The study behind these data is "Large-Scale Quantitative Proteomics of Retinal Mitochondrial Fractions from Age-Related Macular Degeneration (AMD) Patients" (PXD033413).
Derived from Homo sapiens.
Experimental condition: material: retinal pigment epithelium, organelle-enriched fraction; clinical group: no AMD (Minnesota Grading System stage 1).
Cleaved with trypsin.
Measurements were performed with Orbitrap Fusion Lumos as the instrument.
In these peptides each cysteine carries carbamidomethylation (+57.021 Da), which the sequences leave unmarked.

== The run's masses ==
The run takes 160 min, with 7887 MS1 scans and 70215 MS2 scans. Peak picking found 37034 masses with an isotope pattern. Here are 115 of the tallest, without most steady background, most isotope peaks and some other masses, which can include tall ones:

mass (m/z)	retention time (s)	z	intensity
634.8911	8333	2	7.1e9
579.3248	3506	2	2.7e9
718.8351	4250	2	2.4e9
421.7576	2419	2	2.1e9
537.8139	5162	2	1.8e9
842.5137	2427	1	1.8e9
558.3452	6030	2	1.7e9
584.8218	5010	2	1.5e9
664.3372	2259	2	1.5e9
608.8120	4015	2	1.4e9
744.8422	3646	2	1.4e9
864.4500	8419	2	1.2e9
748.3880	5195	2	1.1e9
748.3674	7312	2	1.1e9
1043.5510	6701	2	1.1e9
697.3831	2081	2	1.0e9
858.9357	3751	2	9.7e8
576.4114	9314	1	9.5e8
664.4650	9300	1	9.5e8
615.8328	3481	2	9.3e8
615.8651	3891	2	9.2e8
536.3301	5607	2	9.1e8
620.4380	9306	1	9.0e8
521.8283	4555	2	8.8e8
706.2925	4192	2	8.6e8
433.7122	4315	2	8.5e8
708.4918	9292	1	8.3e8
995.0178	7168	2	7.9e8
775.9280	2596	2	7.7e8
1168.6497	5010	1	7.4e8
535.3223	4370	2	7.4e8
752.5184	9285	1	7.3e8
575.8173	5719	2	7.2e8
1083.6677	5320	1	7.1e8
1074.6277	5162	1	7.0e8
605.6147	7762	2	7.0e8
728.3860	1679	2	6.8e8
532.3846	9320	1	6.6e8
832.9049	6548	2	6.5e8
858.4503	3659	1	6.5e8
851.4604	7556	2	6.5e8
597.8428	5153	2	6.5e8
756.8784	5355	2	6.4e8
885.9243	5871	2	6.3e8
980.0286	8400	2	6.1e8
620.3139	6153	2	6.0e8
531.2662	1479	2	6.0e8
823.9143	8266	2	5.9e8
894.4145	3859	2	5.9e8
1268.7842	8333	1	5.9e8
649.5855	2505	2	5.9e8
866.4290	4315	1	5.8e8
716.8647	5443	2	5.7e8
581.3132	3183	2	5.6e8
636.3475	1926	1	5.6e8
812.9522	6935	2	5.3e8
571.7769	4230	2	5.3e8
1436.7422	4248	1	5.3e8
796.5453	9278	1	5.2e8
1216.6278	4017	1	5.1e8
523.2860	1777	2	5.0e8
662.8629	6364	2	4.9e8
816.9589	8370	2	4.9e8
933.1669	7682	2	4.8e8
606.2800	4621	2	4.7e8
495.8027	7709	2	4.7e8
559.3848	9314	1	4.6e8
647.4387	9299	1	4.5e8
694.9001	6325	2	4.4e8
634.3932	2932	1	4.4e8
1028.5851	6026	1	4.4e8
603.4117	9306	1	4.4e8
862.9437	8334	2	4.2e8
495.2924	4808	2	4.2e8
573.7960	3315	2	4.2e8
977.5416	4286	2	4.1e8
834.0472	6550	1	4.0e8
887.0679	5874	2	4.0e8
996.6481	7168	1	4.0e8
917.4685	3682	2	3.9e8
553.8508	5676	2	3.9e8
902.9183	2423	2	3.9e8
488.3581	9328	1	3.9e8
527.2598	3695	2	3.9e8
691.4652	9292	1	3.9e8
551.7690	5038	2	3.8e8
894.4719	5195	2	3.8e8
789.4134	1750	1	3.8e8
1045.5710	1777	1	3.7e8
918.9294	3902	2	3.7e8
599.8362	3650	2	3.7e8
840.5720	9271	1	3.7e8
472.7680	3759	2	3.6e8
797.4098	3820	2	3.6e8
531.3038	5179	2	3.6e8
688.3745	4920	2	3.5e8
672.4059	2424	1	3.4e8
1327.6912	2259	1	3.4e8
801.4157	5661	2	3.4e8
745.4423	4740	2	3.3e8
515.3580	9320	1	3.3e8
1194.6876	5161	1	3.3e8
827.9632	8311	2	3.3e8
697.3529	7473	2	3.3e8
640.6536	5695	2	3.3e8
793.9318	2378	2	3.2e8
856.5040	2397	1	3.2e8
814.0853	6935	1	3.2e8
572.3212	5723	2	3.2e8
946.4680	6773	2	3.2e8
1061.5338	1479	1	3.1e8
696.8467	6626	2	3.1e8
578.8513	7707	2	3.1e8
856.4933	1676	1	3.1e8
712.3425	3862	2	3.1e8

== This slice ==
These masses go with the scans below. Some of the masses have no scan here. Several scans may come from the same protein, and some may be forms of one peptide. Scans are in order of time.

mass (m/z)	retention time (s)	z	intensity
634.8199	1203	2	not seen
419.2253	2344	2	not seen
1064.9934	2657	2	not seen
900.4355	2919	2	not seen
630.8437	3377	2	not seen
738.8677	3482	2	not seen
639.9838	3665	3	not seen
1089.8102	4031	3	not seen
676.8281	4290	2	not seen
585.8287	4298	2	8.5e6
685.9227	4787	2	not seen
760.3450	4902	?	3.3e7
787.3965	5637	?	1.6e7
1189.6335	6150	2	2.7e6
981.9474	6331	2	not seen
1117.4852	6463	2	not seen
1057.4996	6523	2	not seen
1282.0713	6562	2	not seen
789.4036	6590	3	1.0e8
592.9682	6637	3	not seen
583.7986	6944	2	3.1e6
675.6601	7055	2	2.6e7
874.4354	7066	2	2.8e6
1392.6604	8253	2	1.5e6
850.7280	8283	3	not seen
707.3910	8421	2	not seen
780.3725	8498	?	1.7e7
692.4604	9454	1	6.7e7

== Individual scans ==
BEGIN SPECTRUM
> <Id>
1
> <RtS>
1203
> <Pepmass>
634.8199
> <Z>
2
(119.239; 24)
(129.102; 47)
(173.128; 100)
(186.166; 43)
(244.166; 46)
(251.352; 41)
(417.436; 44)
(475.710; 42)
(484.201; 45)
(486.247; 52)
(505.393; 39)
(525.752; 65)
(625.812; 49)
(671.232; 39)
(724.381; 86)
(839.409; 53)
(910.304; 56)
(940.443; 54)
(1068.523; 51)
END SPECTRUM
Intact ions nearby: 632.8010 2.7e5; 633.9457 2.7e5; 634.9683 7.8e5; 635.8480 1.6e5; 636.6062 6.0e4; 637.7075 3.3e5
Fragment assignments: y6 = 724.381; y7 +D = 839.409; y8 +T = 940.443; y9 +Q = 1068.523; y9-H2O^2 = 525.752; a2 = 173.128; p-H2O^2 = 625.812
Putative IDs:
1. TVQTDHNAVQR	90%

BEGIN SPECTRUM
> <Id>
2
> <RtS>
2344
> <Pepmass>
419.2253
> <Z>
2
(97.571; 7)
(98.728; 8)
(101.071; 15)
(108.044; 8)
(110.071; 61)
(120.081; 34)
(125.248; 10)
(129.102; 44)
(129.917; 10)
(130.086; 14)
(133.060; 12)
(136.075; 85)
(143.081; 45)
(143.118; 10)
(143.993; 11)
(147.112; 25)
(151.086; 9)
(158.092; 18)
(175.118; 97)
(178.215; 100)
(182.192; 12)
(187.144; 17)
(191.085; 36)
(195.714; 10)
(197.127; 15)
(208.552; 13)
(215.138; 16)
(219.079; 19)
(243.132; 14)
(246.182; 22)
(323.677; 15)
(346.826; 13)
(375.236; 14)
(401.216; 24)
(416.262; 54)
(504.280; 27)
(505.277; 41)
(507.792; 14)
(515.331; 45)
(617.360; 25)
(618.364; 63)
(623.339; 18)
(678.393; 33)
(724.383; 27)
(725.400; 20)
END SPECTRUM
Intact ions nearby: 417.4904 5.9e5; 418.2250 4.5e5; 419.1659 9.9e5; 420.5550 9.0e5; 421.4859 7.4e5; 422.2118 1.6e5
Fragment assignments: no assignments
Putative IDs: unknown

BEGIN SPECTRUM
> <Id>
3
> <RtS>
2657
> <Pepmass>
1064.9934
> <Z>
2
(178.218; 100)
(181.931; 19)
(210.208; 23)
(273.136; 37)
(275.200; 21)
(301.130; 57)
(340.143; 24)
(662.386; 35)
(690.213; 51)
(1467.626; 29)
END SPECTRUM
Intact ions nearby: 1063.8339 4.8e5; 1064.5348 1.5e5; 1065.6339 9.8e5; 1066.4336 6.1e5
Fragment assignments: y6 = 662.386; b2 +HY = 301.130; b13 = 1467.626; a2 = 273.136
Putative IDs:
1. HYSPEDEPSPEAQPIAAYK	60%
2. none of these	40%

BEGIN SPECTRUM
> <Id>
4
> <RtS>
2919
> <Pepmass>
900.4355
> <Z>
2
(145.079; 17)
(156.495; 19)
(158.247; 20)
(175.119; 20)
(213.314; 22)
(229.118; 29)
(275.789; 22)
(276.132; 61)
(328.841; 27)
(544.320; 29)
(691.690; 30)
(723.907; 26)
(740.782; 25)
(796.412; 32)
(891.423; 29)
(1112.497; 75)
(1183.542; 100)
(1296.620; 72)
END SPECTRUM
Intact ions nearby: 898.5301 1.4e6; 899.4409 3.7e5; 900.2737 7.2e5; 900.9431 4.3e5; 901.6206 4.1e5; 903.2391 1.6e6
Fragment assignments: y1 +R = 175.119; y5 = 544.320; y7 +HD = 796.412; y10 +SND = 1112.497; y11 +A = 1183.542; y12 +I = 1296.620; b2 +EV = 229.118; p-H2O^2 = 891.423; internal FQ = 276.132
Putative IDs:
1. EVFQIASNDHDAAINR	90%

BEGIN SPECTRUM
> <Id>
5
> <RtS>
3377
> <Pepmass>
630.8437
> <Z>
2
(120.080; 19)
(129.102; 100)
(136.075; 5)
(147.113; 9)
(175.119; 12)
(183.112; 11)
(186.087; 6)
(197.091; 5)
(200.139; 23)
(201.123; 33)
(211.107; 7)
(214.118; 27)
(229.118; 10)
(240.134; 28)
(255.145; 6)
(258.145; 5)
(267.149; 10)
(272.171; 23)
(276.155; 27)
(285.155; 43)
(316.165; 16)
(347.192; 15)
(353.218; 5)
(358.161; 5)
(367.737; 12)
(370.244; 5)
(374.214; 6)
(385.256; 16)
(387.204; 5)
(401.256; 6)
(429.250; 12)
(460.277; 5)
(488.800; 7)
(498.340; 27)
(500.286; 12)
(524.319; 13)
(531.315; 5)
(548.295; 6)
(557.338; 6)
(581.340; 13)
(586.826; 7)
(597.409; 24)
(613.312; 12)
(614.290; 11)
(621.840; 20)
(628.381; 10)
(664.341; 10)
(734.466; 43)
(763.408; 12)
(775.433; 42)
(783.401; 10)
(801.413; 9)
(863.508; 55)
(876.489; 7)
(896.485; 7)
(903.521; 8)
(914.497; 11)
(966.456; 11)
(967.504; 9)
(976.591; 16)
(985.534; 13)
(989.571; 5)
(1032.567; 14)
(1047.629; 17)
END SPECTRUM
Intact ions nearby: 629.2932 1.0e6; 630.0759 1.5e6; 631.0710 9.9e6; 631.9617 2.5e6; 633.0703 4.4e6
Fragment assignments: y2 +KE = 276.155; y3 +A = 347.192; y4 +I = 460.277; y5 +A = 531.315; y7 +PF = 775.433; y8 +K = 903.521; y9 +E = 1032.567; b2 +EV = 229.118; b3 +E = 358.161; b7 = 801.413; b8 +I = 914.497; b9 +A = 985.534; y2-H2O = 258.145; b2-H2O = 211.107; b7-H2O = 783.401; b8-H2O = 896.485; a2 = 201.123; p-H2O^2 = 621.840; internal PFA = 316.165; internal PFAI = 429.250; internal PFAIA = 500.286; internal PFAIAK = 628.381; imm F = 120.080
Putative IDs:
1. EVEKPFAIAKE	99%

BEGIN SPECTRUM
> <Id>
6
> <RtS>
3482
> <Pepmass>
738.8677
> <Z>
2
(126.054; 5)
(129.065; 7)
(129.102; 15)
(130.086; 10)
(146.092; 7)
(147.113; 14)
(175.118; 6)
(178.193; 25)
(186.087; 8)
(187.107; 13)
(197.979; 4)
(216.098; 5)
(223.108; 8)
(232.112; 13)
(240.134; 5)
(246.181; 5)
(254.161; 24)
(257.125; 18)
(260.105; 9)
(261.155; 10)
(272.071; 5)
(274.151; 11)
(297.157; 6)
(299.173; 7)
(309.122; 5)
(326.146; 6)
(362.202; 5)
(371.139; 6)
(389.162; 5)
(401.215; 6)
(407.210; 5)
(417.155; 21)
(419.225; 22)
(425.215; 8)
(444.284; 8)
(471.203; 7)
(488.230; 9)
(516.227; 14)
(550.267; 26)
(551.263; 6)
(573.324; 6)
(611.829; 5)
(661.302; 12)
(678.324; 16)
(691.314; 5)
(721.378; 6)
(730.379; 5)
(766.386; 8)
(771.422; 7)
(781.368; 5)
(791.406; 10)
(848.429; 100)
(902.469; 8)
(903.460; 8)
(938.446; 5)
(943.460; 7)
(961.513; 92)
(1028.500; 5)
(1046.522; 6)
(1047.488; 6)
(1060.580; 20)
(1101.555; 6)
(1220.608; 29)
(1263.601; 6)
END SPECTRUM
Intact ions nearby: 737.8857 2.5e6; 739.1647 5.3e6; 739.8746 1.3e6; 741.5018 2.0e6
Fragment assignments: y1 +K = 147.113; y2 +N = 261.155; y3 +T = 362.202; y4 +G = 419.225; y5 +M = 550.267; y6 +Q = 678.324; y7 +L = 791.406; y8 +G = 848.429; y9 +I = 961.513; y10 +V = 1060.580; y11 +C = 1220.608; b2 +AG = 129.065; b3 +Q = 257.125; b4 +C = 417.155; b5 +V = 516.227; y1-H2O = 129.102; y1-NH3 = 130.086; y4-H2O = 401.215; y6-NH3 = 661.302; a4 = 389.162; a5 = 488.230; internal GQ = 186.087; internal TN = 216.098; internal CV-CO = 232.112; internal CV = 260.105; internal GLQ = 299.173
Putative IDs:
1. AGQCVIGLQMGTNK	99%

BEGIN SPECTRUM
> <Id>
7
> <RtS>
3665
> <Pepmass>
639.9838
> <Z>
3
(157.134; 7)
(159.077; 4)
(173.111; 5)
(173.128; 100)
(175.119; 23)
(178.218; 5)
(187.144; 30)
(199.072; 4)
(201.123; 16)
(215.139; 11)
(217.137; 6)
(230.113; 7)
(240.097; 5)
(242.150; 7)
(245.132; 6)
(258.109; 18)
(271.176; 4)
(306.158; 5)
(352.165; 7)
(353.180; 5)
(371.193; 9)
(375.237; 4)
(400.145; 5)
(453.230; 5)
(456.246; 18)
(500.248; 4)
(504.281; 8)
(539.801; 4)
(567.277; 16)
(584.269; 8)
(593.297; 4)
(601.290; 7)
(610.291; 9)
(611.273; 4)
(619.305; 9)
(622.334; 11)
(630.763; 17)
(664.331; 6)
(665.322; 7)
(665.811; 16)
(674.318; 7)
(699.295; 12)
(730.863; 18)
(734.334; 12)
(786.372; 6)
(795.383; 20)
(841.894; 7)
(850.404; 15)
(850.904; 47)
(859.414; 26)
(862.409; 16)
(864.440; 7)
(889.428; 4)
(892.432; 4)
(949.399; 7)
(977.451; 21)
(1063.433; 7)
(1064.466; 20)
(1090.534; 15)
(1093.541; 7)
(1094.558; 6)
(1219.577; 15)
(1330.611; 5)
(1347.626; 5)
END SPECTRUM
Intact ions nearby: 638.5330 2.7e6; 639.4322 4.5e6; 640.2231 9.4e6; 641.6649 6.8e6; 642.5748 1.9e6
Fragment assignments: y1 +R = 175.119; y3 +SL = 375.237; y4 +E = 504.281; y5 +D = 619.305; y6 +D = 734.334; y8 +DK = 977.451; y9 +L = 1090.534; y10 +E = 1219.577; y10^2 = 610.291; y11 +Q = 1347.626; y11^2 = 674.318; y12^2 +I = 730.863; y13^2 +E = 795.383; y14^2 +Q = 859.414; b2 +SI = 201.123; y2-NH3 = 271.176; y5-H2O = 601.290; y11-NH3 = 1330.611; y11-H2O^2 = 665.322; y11-NH3^2 = 665.811; y13-H2O^2 = 786.372; y14-H2O^2 = 850.404; y14-NH3^2 = 850.904; a2 = 173.128; internal QE-CO = 230.113; internal QE-H2O = 240.097; internal IQ = 242.150; internal QE = 258.109; internal IQE-H2O = 353.180; internal IQE = 371.193
Putative IDs:
1. SIQEIQELDKDDESLR	99%

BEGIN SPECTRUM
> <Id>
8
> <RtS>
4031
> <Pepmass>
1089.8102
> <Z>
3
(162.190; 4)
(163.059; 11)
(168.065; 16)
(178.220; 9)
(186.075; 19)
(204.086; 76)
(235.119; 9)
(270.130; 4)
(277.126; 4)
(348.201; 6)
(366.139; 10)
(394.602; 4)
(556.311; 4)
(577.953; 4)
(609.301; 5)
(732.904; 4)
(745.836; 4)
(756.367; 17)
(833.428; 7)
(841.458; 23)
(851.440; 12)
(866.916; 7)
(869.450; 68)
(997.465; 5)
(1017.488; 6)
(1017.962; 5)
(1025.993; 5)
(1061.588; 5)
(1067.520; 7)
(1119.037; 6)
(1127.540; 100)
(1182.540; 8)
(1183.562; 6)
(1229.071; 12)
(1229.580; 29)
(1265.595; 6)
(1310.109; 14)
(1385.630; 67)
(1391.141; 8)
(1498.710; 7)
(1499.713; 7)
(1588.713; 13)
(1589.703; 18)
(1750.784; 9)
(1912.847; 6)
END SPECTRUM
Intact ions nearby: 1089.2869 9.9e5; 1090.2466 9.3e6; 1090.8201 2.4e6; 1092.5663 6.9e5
Fragment assignments: no assignments
Putative IDs: unassigned

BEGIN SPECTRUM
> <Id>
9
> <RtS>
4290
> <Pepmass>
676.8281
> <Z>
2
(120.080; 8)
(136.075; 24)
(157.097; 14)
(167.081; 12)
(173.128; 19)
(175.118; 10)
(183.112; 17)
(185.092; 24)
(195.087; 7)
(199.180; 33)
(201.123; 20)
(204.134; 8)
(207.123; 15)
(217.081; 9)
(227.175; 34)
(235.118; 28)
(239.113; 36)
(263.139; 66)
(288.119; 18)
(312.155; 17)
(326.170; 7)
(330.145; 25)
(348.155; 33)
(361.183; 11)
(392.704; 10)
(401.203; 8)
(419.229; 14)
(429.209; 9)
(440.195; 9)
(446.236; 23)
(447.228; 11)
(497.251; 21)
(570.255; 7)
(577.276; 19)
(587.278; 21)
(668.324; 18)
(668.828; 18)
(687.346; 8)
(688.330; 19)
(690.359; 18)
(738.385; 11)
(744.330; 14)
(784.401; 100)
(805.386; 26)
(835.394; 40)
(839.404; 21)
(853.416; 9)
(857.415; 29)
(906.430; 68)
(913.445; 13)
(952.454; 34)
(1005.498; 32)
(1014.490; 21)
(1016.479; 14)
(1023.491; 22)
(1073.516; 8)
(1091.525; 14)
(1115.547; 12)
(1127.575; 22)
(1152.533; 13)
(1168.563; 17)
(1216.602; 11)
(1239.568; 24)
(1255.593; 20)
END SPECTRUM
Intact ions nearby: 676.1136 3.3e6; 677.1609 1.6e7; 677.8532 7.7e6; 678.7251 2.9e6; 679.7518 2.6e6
Fragment assignments: y2 +GK = 204.134; y4 +NQ = 446.236; y5 +M = 577.276; y6 +L = 690.359; y7 +D = 805.386; y8 +F = 952.454; y9 +A = 1023.491; y10 +E = 1152.533; y11 +S = 1239.568; b2 +IS = 201.123; b4 +EA = 401.203; y4-NH3 = 429.209; b2-H2O = 183.112; b3-H2O = 312.155; a2 = 173.128; internal SEA = 288.119; internal EAF-H2O = 330.145; internal EAF = 348.155; imm F = 120.080
Putative IDs:
1. ISEAFDLMNQGK	99%

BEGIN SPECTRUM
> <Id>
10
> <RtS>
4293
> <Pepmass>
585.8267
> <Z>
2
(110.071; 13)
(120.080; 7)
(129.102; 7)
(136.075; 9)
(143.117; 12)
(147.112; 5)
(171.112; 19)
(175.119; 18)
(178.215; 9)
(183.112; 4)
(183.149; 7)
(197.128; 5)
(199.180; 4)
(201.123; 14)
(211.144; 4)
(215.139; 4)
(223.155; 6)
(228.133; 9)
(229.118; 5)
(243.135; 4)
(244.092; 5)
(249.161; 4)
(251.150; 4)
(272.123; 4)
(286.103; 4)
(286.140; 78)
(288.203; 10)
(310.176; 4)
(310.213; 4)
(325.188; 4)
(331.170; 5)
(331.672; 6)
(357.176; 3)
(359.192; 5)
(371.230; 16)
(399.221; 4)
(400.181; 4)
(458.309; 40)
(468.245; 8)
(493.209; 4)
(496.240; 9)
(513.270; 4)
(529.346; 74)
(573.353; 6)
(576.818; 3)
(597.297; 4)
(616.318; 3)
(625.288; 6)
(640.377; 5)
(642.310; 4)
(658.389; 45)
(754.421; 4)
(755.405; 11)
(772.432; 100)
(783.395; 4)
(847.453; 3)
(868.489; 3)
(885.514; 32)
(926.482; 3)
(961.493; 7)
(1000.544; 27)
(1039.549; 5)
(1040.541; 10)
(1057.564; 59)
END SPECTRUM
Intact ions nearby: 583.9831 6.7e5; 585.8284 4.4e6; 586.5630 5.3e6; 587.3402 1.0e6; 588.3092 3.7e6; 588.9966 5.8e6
Fragment assignments: y1 +R = 175.119; y2 +L = 288.203; y4 +GI = 458.309; y5 +A = 529.346; y6 +E = 658.389; y7 +N = 772.432; y8 +L = 885.514; y9 +D = 1000.544; y10 +G = 1057.564; b2 +LG = 171.112; b3 +D = 286.140; b4 +L = 399.221; b5 +N = 513.270; b6 +E = 642.310; y6-H2O = 640.377; y7-H2O = 754.421; y7-NH3 = 755.405; y8-NH3 = 868.489; y10-H2O = 1039.549; y10-NH3 = 1040.541; b5-NH3 = 496.240; b6-NH3 = 625.288; a2 = 143.117; a4 = 371.230; p-H2O^2 = 576.818; internal DL-CO = 201.123; internal LN = 228.133; internal DL = 229.118; internal NE = 244.092; internal LNE = 357.176; internal GDLN = 400.181
Putative IDs:
1. LGDLNEAGILR	99%

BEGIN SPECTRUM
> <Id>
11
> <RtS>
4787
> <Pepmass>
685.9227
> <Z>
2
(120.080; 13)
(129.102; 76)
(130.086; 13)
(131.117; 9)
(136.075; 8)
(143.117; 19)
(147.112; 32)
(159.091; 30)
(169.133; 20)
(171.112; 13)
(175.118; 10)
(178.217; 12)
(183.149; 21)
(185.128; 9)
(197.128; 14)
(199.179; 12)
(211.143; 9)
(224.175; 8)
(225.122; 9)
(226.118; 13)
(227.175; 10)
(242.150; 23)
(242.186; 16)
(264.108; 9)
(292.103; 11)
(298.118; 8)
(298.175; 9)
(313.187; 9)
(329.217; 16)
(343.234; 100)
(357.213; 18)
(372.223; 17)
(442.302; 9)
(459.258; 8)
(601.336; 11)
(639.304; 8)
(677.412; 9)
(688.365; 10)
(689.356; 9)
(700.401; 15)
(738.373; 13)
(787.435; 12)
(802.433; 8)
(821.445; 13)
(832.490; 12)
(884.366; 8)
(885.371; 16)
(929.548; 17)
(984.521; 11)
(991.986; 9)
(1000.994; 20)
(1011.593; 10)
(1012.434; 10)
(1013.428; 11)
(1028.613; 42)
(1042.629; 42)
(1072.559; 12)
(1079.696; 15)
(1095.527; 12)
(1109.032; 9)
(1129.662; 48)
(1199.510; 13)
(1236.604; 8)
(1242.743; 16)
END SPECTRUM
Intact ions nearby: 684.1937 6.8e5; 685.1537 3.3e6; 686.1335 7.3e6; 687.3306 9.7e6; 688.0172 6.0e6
Fragment assignments: y1 +K = 147.112; y3 +PV = 343.234; y4 +V = 442.302; b2 +LP = 211.143; b9 = 929.548; b10 +V = 1028.613; y1-H2O = 129.102; y1-NH3 = 130.086; b10-NH3 = 1011.593; a2 = 183.149; p-NH3^2 = 677.412
Putative IDs:
1. LPPSNPLPLVPVK	60%
2. KLSTIALALGVER	10%
3. none of these	30%
More than one peptide fits the precursor and some of the fragments.

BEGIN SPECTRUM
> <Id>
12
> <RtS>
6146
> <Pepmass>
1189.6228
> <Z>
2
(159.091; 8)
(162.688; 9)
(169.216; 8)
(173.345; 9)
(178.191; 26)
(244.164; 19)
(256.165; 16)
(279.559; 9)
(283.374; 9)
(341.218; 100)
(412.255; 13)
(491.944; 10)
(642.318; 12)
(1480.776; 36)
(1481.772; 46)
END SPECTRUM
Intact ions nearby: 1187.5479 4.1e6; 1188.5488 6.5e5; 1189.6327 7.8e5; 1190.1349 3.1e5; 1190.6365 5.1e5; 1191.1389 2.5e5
Fragment assignments: y2 +PK = 244.164; y3 +P = 341.218; y4 +A = 412.255; y13 = 1480.776; b3 +AAI = 256.165; b6 +AWE = 642.318; imm W = 159.091; y13+i = 1481.772
Putative IDs:
1. AAIAWEAGKPLCIEEVEVAPPK	90%

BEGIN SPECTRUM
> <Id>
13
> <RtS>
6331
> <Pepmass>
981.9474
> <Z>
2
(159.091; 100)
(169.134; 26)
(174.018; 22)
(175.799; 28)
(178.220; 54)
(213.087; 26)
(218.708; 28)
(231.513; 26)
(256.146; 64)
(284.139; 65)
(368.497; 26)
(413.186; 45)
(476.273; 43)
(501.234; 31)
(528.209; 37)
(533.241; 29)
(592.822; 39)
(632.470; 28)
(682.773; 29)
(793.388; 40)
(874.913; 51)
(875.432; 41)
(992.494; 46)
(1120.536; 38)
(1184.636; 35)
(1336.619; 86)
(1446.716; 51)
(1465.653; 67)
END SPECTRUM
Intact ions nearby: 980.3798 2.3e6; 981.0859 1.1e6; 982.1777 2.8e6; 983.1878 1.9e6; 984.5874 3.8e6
Fragment assignments: y4 = 476.273; y6 +WM = 793.388; y8 +AQ = 992.494; y9 +Q = 1120.536; y11 +SE = 1336.619; y12 +E = 1465.653; y14^2 +PW = 874.913; internal DPWE = 528.209; imm W = 159.091
Putative IDs:
1. VDPWESEQAQWMETVK	90%

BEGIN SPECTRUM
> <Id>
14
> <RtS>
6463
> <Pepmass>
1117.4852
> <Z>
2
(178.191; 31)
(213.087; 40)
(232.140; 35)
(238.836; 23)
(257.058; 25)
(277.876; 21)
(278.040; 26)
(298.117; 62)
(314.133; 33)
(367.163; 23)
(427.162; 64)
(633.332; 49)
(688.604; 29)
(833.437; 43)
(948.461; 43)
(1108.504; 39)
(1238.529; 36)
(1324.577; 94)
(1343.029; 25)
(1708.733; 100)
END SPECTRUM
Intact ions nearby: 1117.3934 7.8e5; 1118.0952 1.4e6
Fragment assignments: y2 +GR = 232.140; y6 = 633.332; y8 +SL = 833.437; y9 +D = 948.461; y10 +C = 1108.504; y12 +SE = 1324.577; y16 = 1708.733; b2 +[Gln->pyro-Glu]-QW = 298.117; b3 +E = 427.162; internal PD = 213.087; internal PDT = 314.133
Putative IDs:
1. [Gln->pyro-Glu]-QWEVPDTASECDSLNSSIGR	90%

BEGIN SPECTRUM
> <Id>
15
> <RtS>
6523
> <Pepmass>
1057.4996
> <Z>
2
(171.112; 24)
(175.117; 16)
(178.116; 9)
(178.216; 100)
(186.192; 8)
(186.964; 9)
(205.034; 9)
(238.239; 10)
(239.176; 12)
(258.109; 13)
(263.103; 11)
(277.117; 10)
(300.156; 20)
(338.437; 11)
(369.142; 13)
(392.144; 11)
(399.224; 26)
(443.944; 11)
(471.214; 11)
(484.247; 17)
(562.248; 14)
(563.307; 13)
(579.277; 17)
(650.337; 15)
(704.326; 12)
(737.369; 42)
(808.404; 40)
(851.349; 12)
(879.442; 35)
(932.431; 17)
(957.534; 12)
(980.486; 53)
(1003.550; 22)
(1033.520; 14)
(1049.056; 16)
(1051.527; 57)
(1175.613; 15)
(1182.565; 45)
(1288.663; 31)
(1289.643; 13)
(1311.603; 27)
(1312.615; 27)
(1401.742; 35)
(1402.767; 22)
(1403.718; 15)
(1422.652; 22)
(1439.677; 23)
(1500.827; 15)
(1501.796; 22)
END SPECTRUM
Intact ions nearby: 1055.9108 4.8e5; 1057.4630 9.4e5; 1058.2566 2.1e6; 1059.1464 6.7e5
Fragment assignments: y5 = 563.307; y6 +S = 650.337; y7 +S = 737.369; y8 +A = 808.404; y9 +A = 879.442; y10 +T = 980.486; y11 +A = 1051.527; y12 +M = 1182.565; y13 +E = 1311.603; y14 +Q = 1439.677; b2 +VA = 171.112; b4 +LD = 399.224; b8 = 932.431; y11-H2O = 1033.520; y14-NH3 = 1422.652; internal EQ = 258.109; internal DF = 263.103; internal FE = 277.117; internal ALD = 300.156; internal DFE = 392.144; y13+i = 1312.615
Putative IDs:
1. VALDFEQEMATAASSSSLEK	99%

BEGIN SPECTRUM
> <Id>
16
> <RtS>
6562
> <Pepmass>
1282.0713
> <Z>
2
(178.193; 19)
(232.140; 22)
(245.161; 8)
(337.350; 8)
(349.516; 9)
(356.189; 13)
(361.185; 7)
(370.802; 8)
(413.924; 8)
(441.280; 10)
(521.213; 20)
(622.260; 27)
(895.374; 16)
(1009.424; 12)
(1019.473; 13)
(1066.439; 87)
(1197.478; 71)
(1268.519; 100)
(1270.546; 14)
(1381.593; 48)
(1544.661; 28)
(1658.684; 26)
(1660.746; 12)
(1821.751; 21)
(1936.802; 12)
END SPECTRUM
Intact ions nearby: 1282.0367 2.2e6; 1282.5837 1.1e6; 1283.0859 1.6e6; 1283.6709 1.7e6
Fragment assignments: y2 +GR = 232.140; y3 +E = 361.185; y4 +C = 521.213; y5 +T = 622.260; y7 +CI = 895.374; y8 +N = 1009.424; y9 +G = 1066.439; y10 +M = 1197.478; y11 +A = 1268.519; y12 +L = 1381.593; y13 +Y = 1544.661; y14 +N = 1658.684; y15 +Y = 1821.751; y16 +D = 1936.802; b10 = 1019.473
Putative IDs:
1. LGLGQASDYNYLAMGNCITCEGR	99%

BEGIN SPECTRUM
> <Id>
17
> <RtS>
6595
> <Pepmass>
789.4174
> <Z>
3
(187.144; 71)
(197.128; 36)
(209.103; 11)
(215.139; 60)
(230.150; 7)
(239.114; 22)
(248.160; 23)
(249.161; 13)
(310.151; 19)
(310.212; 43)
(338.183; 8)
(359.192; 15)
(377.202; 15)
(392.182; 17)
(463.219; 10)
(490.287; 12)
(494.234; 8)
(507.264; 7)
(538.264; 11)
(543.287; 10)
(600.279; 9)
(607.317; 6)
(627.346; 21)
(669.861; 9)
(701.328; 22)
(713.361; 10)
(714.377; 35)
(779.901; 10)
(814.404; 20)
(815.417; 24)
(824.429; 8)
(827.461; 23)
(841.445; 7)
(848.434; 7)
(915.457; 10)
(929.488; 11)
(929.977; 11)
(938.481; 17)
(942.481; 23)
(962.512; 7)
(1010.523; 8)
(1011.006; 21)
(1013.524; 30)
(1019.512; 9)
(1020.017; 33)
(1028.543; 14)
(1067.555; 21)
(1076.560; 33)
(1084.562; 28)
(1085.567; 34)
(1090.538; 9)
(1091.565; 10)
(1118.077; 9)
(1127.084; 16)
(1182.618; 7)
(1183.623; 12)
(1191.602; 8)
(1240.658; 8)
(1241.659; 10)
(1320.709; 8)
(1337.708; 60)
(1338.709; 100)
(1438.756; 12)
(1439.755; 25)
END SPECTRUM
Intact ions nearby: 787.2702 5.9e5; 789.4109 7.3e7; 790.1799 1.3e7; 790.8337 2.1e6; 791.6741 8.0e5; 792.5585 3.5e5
Fragment assignments: y2 +TK = 248.160; y3 +E = 377.202; y4 +I = 490.287; y5 +H = 627.346; y6 +S = 714.377; y7 +L = 827.461; y8 +D = 942.481; y9 +A = 1013.524; y9^2 = 507.264; y10 +A = 1084.562; y11 +V = 1183.623; y12 +G = 1240.658; y13 +P = 1337.708; y14 +T = 1438.756; y19^2 = 1019.512; b2 +LT = 215.139; b9 = 1028.543; b11 +PG = 1182.618; b18^2 = 938.481; y2-H2O = 230.150; y3-H2O = 359.192; y15-NH3^2 = 779.901; y16-NH3^2 = 815.417; y19-NH3^2 = 1011.006; y21-NH3^2 = 1118.077; b2-H2O = 197.128; b3-H2O = 310.212; b9-H2O = 1010.523; b18-H2O^2 = 929.488; a2 = 187.144; internal AH = 209.103; internal HT = 239.114; internal AHT = 310.151; internal LSH = 338.183; internal LYD = 392.182; internal YDIA = 463.219; y19^2+i = 1020.017; y10+i = 1085.567; y12+i = 1241.659; y13+i = 1338.709; y14+i = 1439.755
Putative IDs:
1. LTLYDIAHTPGVAADLSHIETK selected as M+1	90%

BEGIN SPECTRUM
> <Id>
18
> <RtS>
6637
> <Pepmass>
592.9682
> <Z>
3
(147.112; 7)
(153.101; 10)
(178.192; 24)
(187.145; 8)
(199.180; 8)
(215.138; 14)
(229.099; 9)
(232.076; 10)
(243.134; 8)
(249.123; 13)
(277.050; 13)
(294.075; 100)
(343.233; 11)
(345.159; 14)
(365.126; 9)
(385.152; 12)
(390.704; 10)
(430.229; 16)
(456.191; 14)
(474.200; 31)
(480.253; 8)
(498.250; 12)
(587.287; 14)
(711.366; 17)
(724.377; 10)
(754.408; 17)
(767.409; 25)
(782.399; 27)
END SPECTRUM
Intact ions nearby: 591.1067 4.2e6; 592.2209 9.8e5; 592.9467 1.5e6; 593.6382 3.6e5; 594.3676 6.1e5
Fragment assignments: y1 +K = 147.112; y3 +PV = 343.233; y7 = 767.409; y9^2 +PM = 498.250; b5 = 711.366; b6 +A = 782.399; b9^2 +PMY = 587.287; a6 = 754.408
Putative IDs:
1. FRYPFAPMYGGFPVK	90%

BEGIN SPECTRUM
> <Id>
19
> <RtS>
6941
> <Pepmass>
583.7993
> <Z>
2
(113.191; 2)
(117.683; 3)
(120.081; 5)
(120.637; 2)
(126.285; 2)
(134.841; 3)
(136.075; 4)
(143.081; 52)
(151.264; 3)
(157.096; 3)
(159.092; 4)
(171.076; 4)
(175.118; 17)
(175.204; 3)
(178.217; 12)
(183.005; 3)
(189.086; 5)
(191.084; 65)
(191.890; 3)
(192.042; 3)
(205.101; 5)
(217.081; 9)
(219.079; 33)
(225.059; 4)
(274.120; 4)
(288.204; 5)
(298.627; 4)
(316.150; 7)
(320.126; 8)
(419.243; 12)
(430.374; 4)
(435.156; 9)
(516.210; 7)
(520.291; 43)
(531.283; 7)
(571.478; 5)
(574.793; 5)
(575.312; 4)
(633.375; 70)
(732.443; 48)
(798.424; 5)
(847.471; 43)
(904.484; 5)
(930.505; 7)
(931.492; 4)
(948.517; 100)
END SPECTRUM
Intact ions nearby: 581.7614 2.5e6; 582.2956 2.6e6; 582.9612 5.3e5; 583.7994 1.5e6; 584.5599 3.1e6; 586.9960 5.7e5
Fragment assignments: y1 +R = 175.118; y2 +L = 288.204; y3 +M = 419.243; y4 +T = 520.291; y5 +L = 633.375; y6 +V = 732.443; y7 +D = 847.471; y8 +T = 948.517; b2 +SM = 219.079; b3 +T = 320.126; b4 +D = 435.156; y8-H2O = 930.505; y8-NH3 = 931.492; y9-H2O^2 = 531.283; b5-H2O = 516.210; a2 = 191.084; p-H2O^2 = 574.793; internal TD-CO = 189.086; internal TD = 217.081; internal TDV = 316.150
Putative IDs:
1. SMTDVLTMLR	99%

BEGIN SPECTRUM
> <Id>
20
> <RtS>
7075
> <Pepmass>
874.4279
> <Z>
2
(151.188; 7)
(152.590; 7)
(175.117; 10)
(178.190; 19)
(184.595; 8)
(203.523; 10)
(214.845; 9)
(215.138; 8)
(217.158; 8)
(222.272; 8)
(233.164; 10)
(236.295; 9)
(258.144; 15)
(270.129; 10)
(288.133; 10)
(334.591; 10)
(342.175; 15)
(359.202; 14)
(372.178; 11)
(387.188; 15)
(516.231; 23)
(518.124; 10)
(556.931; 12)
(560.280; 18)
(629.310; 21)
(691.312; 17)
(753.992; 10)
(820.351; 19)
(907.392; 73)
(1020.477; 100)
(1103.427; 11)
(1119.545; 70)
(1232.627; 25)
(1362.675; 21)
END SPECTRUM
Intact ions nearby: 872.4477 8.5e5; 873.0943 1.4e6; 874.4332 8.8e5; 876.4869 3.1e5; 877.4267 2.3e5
Fragment assignments: y1 +R = 175.117; y3 +PS = 359.202; y5 +NS = 560.280; y6 +M = 691.312; y7 +E = 820.351; y8 +S = 907.392; y9 +L = 1020.477; y10 +V = 1119.545; y11 +L = 1232.627; b3 +SGL = 258.144; b4 +E = 387.188; b5 +E = 516.231; b6 +L = 629.310; y3-NH3 = 342.175; internal LEE = 372.178
Putative IDs:
1. SGLEELVLSEMNSPSR	99%

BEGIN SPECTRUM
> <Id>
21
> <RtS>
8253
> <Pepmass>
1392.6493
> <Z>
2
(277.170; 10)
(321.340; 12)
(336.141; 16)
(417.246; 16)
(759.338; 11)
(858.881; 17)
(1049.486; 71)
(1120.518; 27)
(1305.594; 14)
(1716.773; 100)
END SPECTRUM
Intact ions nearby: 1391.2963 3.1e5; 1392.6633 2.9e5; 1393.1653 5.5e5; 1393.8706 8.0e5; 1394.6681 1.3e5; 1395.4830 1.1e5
Fragment assignments: y3 +LER = 417.246; y9 = 1049.486; y10 +A = 1120.518; y12 +GQ = 1305.594; y16 = 1716.773; y16^2 = 858.881; b3 +MFG = 336.141
Putative IDs:
1. MFGFLGTSGGLPGQEGQAPSGFEDLER	60%
2. none of these	40%

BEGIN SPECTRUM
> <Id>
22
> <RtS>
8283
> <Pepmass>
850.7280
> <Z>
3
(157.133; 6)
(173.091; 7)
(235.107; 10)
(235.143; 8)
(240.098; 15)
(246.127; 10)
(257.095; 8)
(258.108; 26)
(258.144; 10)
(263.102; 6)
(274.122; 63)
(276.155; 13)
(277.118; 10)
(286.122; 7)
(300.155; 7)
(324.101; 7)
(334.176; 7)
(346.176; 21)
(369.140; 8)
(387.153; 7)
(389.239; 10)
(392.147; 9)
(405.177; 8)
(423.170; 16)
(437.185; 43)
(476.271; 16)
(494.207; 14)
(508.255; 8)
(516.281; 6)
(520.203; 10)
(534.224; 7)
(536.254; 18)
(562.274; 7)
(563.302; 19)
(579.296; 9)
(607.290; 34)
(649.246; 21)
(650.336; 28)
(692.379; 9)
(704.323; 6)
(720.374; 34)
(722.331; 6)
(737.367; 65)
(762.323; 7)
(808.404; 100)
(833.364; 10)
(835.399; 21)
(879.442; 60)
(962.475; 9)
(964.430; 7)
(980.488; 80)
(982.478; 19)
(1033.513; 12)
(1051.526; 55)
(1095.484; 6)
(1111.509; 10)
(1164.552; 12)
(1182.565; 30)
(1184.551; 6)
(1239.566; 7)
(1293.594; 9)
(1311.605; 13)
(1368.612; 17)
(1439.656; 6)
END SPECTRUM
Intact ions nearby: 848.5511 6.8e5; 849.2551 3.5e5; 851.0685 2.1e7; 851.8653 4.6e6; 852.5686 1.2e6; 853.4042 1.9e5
Against scan 15, the neutral mass is about 436.18 Da heavier. The peaks in common include that scan's y7, y8, y9, y10, y11, y12, y13 and y14. Shifted by that mass: scan 15's b2 to 607.290 (b5 here), b4 to 835.399 (b7 here), b8 to 1368.612 (b11 here).
Fragment assignments: y2 +EK = 276.155; y3 +L = 389.239; y4 +S = 476.271; y5 +S = 563.302; y6 +S = 650.336; y7 +S = 737.367; y8 +A = 808.404; y9 +A = 879.442; y10 +T = 980.488; y11 +A = 1051.526; y12 +M = 1182.565; y13 +E = 1311.605; y14 +Q = 1439.656; b2 +LC = 274.122; b3 +Y = 437.185; b4 +V = 536.254; b5 +A = 607.290; b6 +L = 720.374; b7 +D = 835.399; b8 +F = 982.478; b9 +E = 1111.509; b10 +Q = 1239.566; b11 +E = 1368.612; y2-H2O = 258.144; y10-H2O = 962.475; y11-H2O = 1033.513; y12-H2O = 1164.552; y13-H2O = 1293.594; a2 = 246.127; a4 = 508.255; a5 = 579.296; a6 = 692.379; internal AT = 173.091; internal DF-CO = 235.107; internal EQ-H2O = 240.098; internal EQ = 258.108; internal DF = 263.102; internal FE = 277.118; internal ALD = 300.155; internal CY = 324.101; internal YVA = 334.176; internal EQE-H2O = 369.140; internal EQE = 387.153; internal DFE = 392.147; internal FEQ = 405.177; internal CYV = 423.170; internal CYVA = 494.207; internal DFEQ = 520.203
Putative IDs:
1. LCYVALDFEQEMATAASSSSLEK	99%

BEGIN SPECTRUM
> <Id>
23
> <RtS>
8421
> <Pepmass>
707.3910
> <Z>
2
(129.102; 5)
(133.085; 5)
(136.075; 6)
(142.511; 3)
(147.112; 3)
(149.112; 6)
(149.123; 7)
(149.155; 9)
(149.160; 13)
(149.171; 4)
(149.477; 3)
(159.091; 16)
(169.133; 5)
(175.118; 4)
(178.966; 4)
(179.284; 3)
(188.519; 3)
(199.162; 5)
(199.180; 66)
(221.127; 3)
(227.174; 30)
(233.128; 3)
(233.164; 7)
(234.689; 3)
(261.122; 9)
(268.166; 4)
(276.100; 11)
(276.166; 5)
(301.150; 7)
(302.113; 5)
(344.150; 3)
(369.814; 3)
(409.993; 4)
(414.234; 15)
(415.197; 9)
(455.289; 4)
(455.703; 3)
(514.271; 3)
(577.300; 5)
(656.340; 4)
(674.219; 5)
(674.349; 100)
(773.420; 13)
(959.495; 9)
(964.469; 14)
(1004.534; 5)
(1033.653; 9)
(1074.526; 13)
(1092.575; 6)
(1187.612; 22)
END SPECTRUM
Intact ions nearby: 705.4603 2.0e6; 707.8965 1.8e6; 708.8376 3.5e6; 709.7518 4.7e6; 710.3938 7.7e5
Fragment assignments: y1 +K = 147.112; y3 +N[Ammonia-loss]G = 301.150; y4 +I = 414.234; y5 +Y = 577.300; y6 +P = 674.349; y7 +V = 773.420; y8 +W = 959.495; y9 +D = 1074.526; y10 +L = 1187.612; b2 +LI = 227.174; b4 +LD = 455.289; y1-H2O = 129.102; a2 = 199.180; internal PY-CO = 233.128; internal PY = 261.122; internal DW = 302.113; internal LDW = 415.197; imm Y = 136.075; imm W = 159.091
Putative IDs:
1. LILDWVPYIN[Ammonia-loss]GK	75%
2. none of these	25%

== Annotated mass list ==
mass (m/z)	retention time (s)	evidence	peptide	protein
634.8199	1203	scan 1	TVQTDHNAVQR	AP1G1
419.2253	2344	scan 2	not assigned	-
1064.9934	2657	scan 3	HYSPEDEPSPEAQPIAAYK (uncertain)	Uncharacterized protein FLJ45252 (Q6ZSR9), if the peptide is right
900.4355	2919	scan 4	EVFQIASNDHDAAINR	APPL1
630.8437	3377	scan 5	EVEKPFAIAKE	PPIB
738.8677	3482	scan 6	AGQCVIGLQMGTNK	CNN2
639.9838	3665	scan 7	SIQEIQELDKDDESLR	ARHGDIA
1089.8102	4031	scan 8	not assigned	-
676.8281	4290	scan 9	ISEAFDLMNQGK	ADH4
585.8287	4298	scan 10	LGDLNEAGILR	MYO7A
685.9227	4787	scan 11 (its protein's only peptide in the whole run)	LPPSNPLPLVPVK (uncertain)	PRDM1, if the peptide is right (rests on one peptide)
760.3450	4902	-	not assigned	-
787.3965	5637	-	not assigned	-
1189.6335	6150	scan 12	AAIAWEAGKPLCIEEVEVAPPK	ADH4
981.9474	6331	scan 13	VDPWESEQAQWMETVK	NMNAT3
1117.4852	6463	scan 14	[Gln->pyro-Glu]-QWEVPDTASECDSLNSSIGR	STIM2
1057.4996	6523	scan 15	VALDFEQEMATAASSSSLEK	ACTG1 (or a close relative)
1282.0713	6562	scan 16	LGLGQASDYNYLAMGNCITCEGR	MYO7A
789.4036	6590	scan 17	LTLYDIAHTPGVAADLSHIETK selected as M+1	MDH2
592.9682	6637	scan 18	FRYPFAPMYGGFPVK	TMEM68
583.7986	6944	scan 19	SMTDVLTMLR	KIAA1217
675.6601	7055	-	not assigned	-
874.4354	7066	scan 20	SGLEELVLSEMNSPSR	GRIPAP1
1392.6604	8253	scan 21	MFGFLGTSGGLPGQEGQAPSGFEDLER (uncertain)	MYO7A, if the peptide is right
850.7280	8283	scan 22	LCYVALDFEQEMATAASSSSLEK	ACTG1 (or a close relative)
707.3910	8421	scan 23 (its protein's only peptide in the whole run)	LILDWVPYIN[Ammonia-loss]GK (uncertain)	UQCR11, if the peptide is right (rests on one peptide)
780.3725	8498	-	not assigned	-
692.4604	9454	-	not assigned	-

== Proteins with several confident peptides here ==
- Scans 9 and 12: 2 peptides of All-trans-retinol dehydrogenase [NAD(+)] ADH4 (ADH4, P08319). These scans cover residues 12-33 and 361-372 of its 380 residues.
- Scans 10 and 16: 2 peptides of Unconventional myosin-VIIa (MYO7A, Q13402). These scans cover residues 73-83 and 270-292 of its 2215 residues. Scan 21 may belong here too.
- Scans 15 and 22: 2 peptides of Actin, cytoplasmic 2 (ACTG1, P63261). These scans cover residues 216-238 of its 375 residues. Each could also come from a close relative.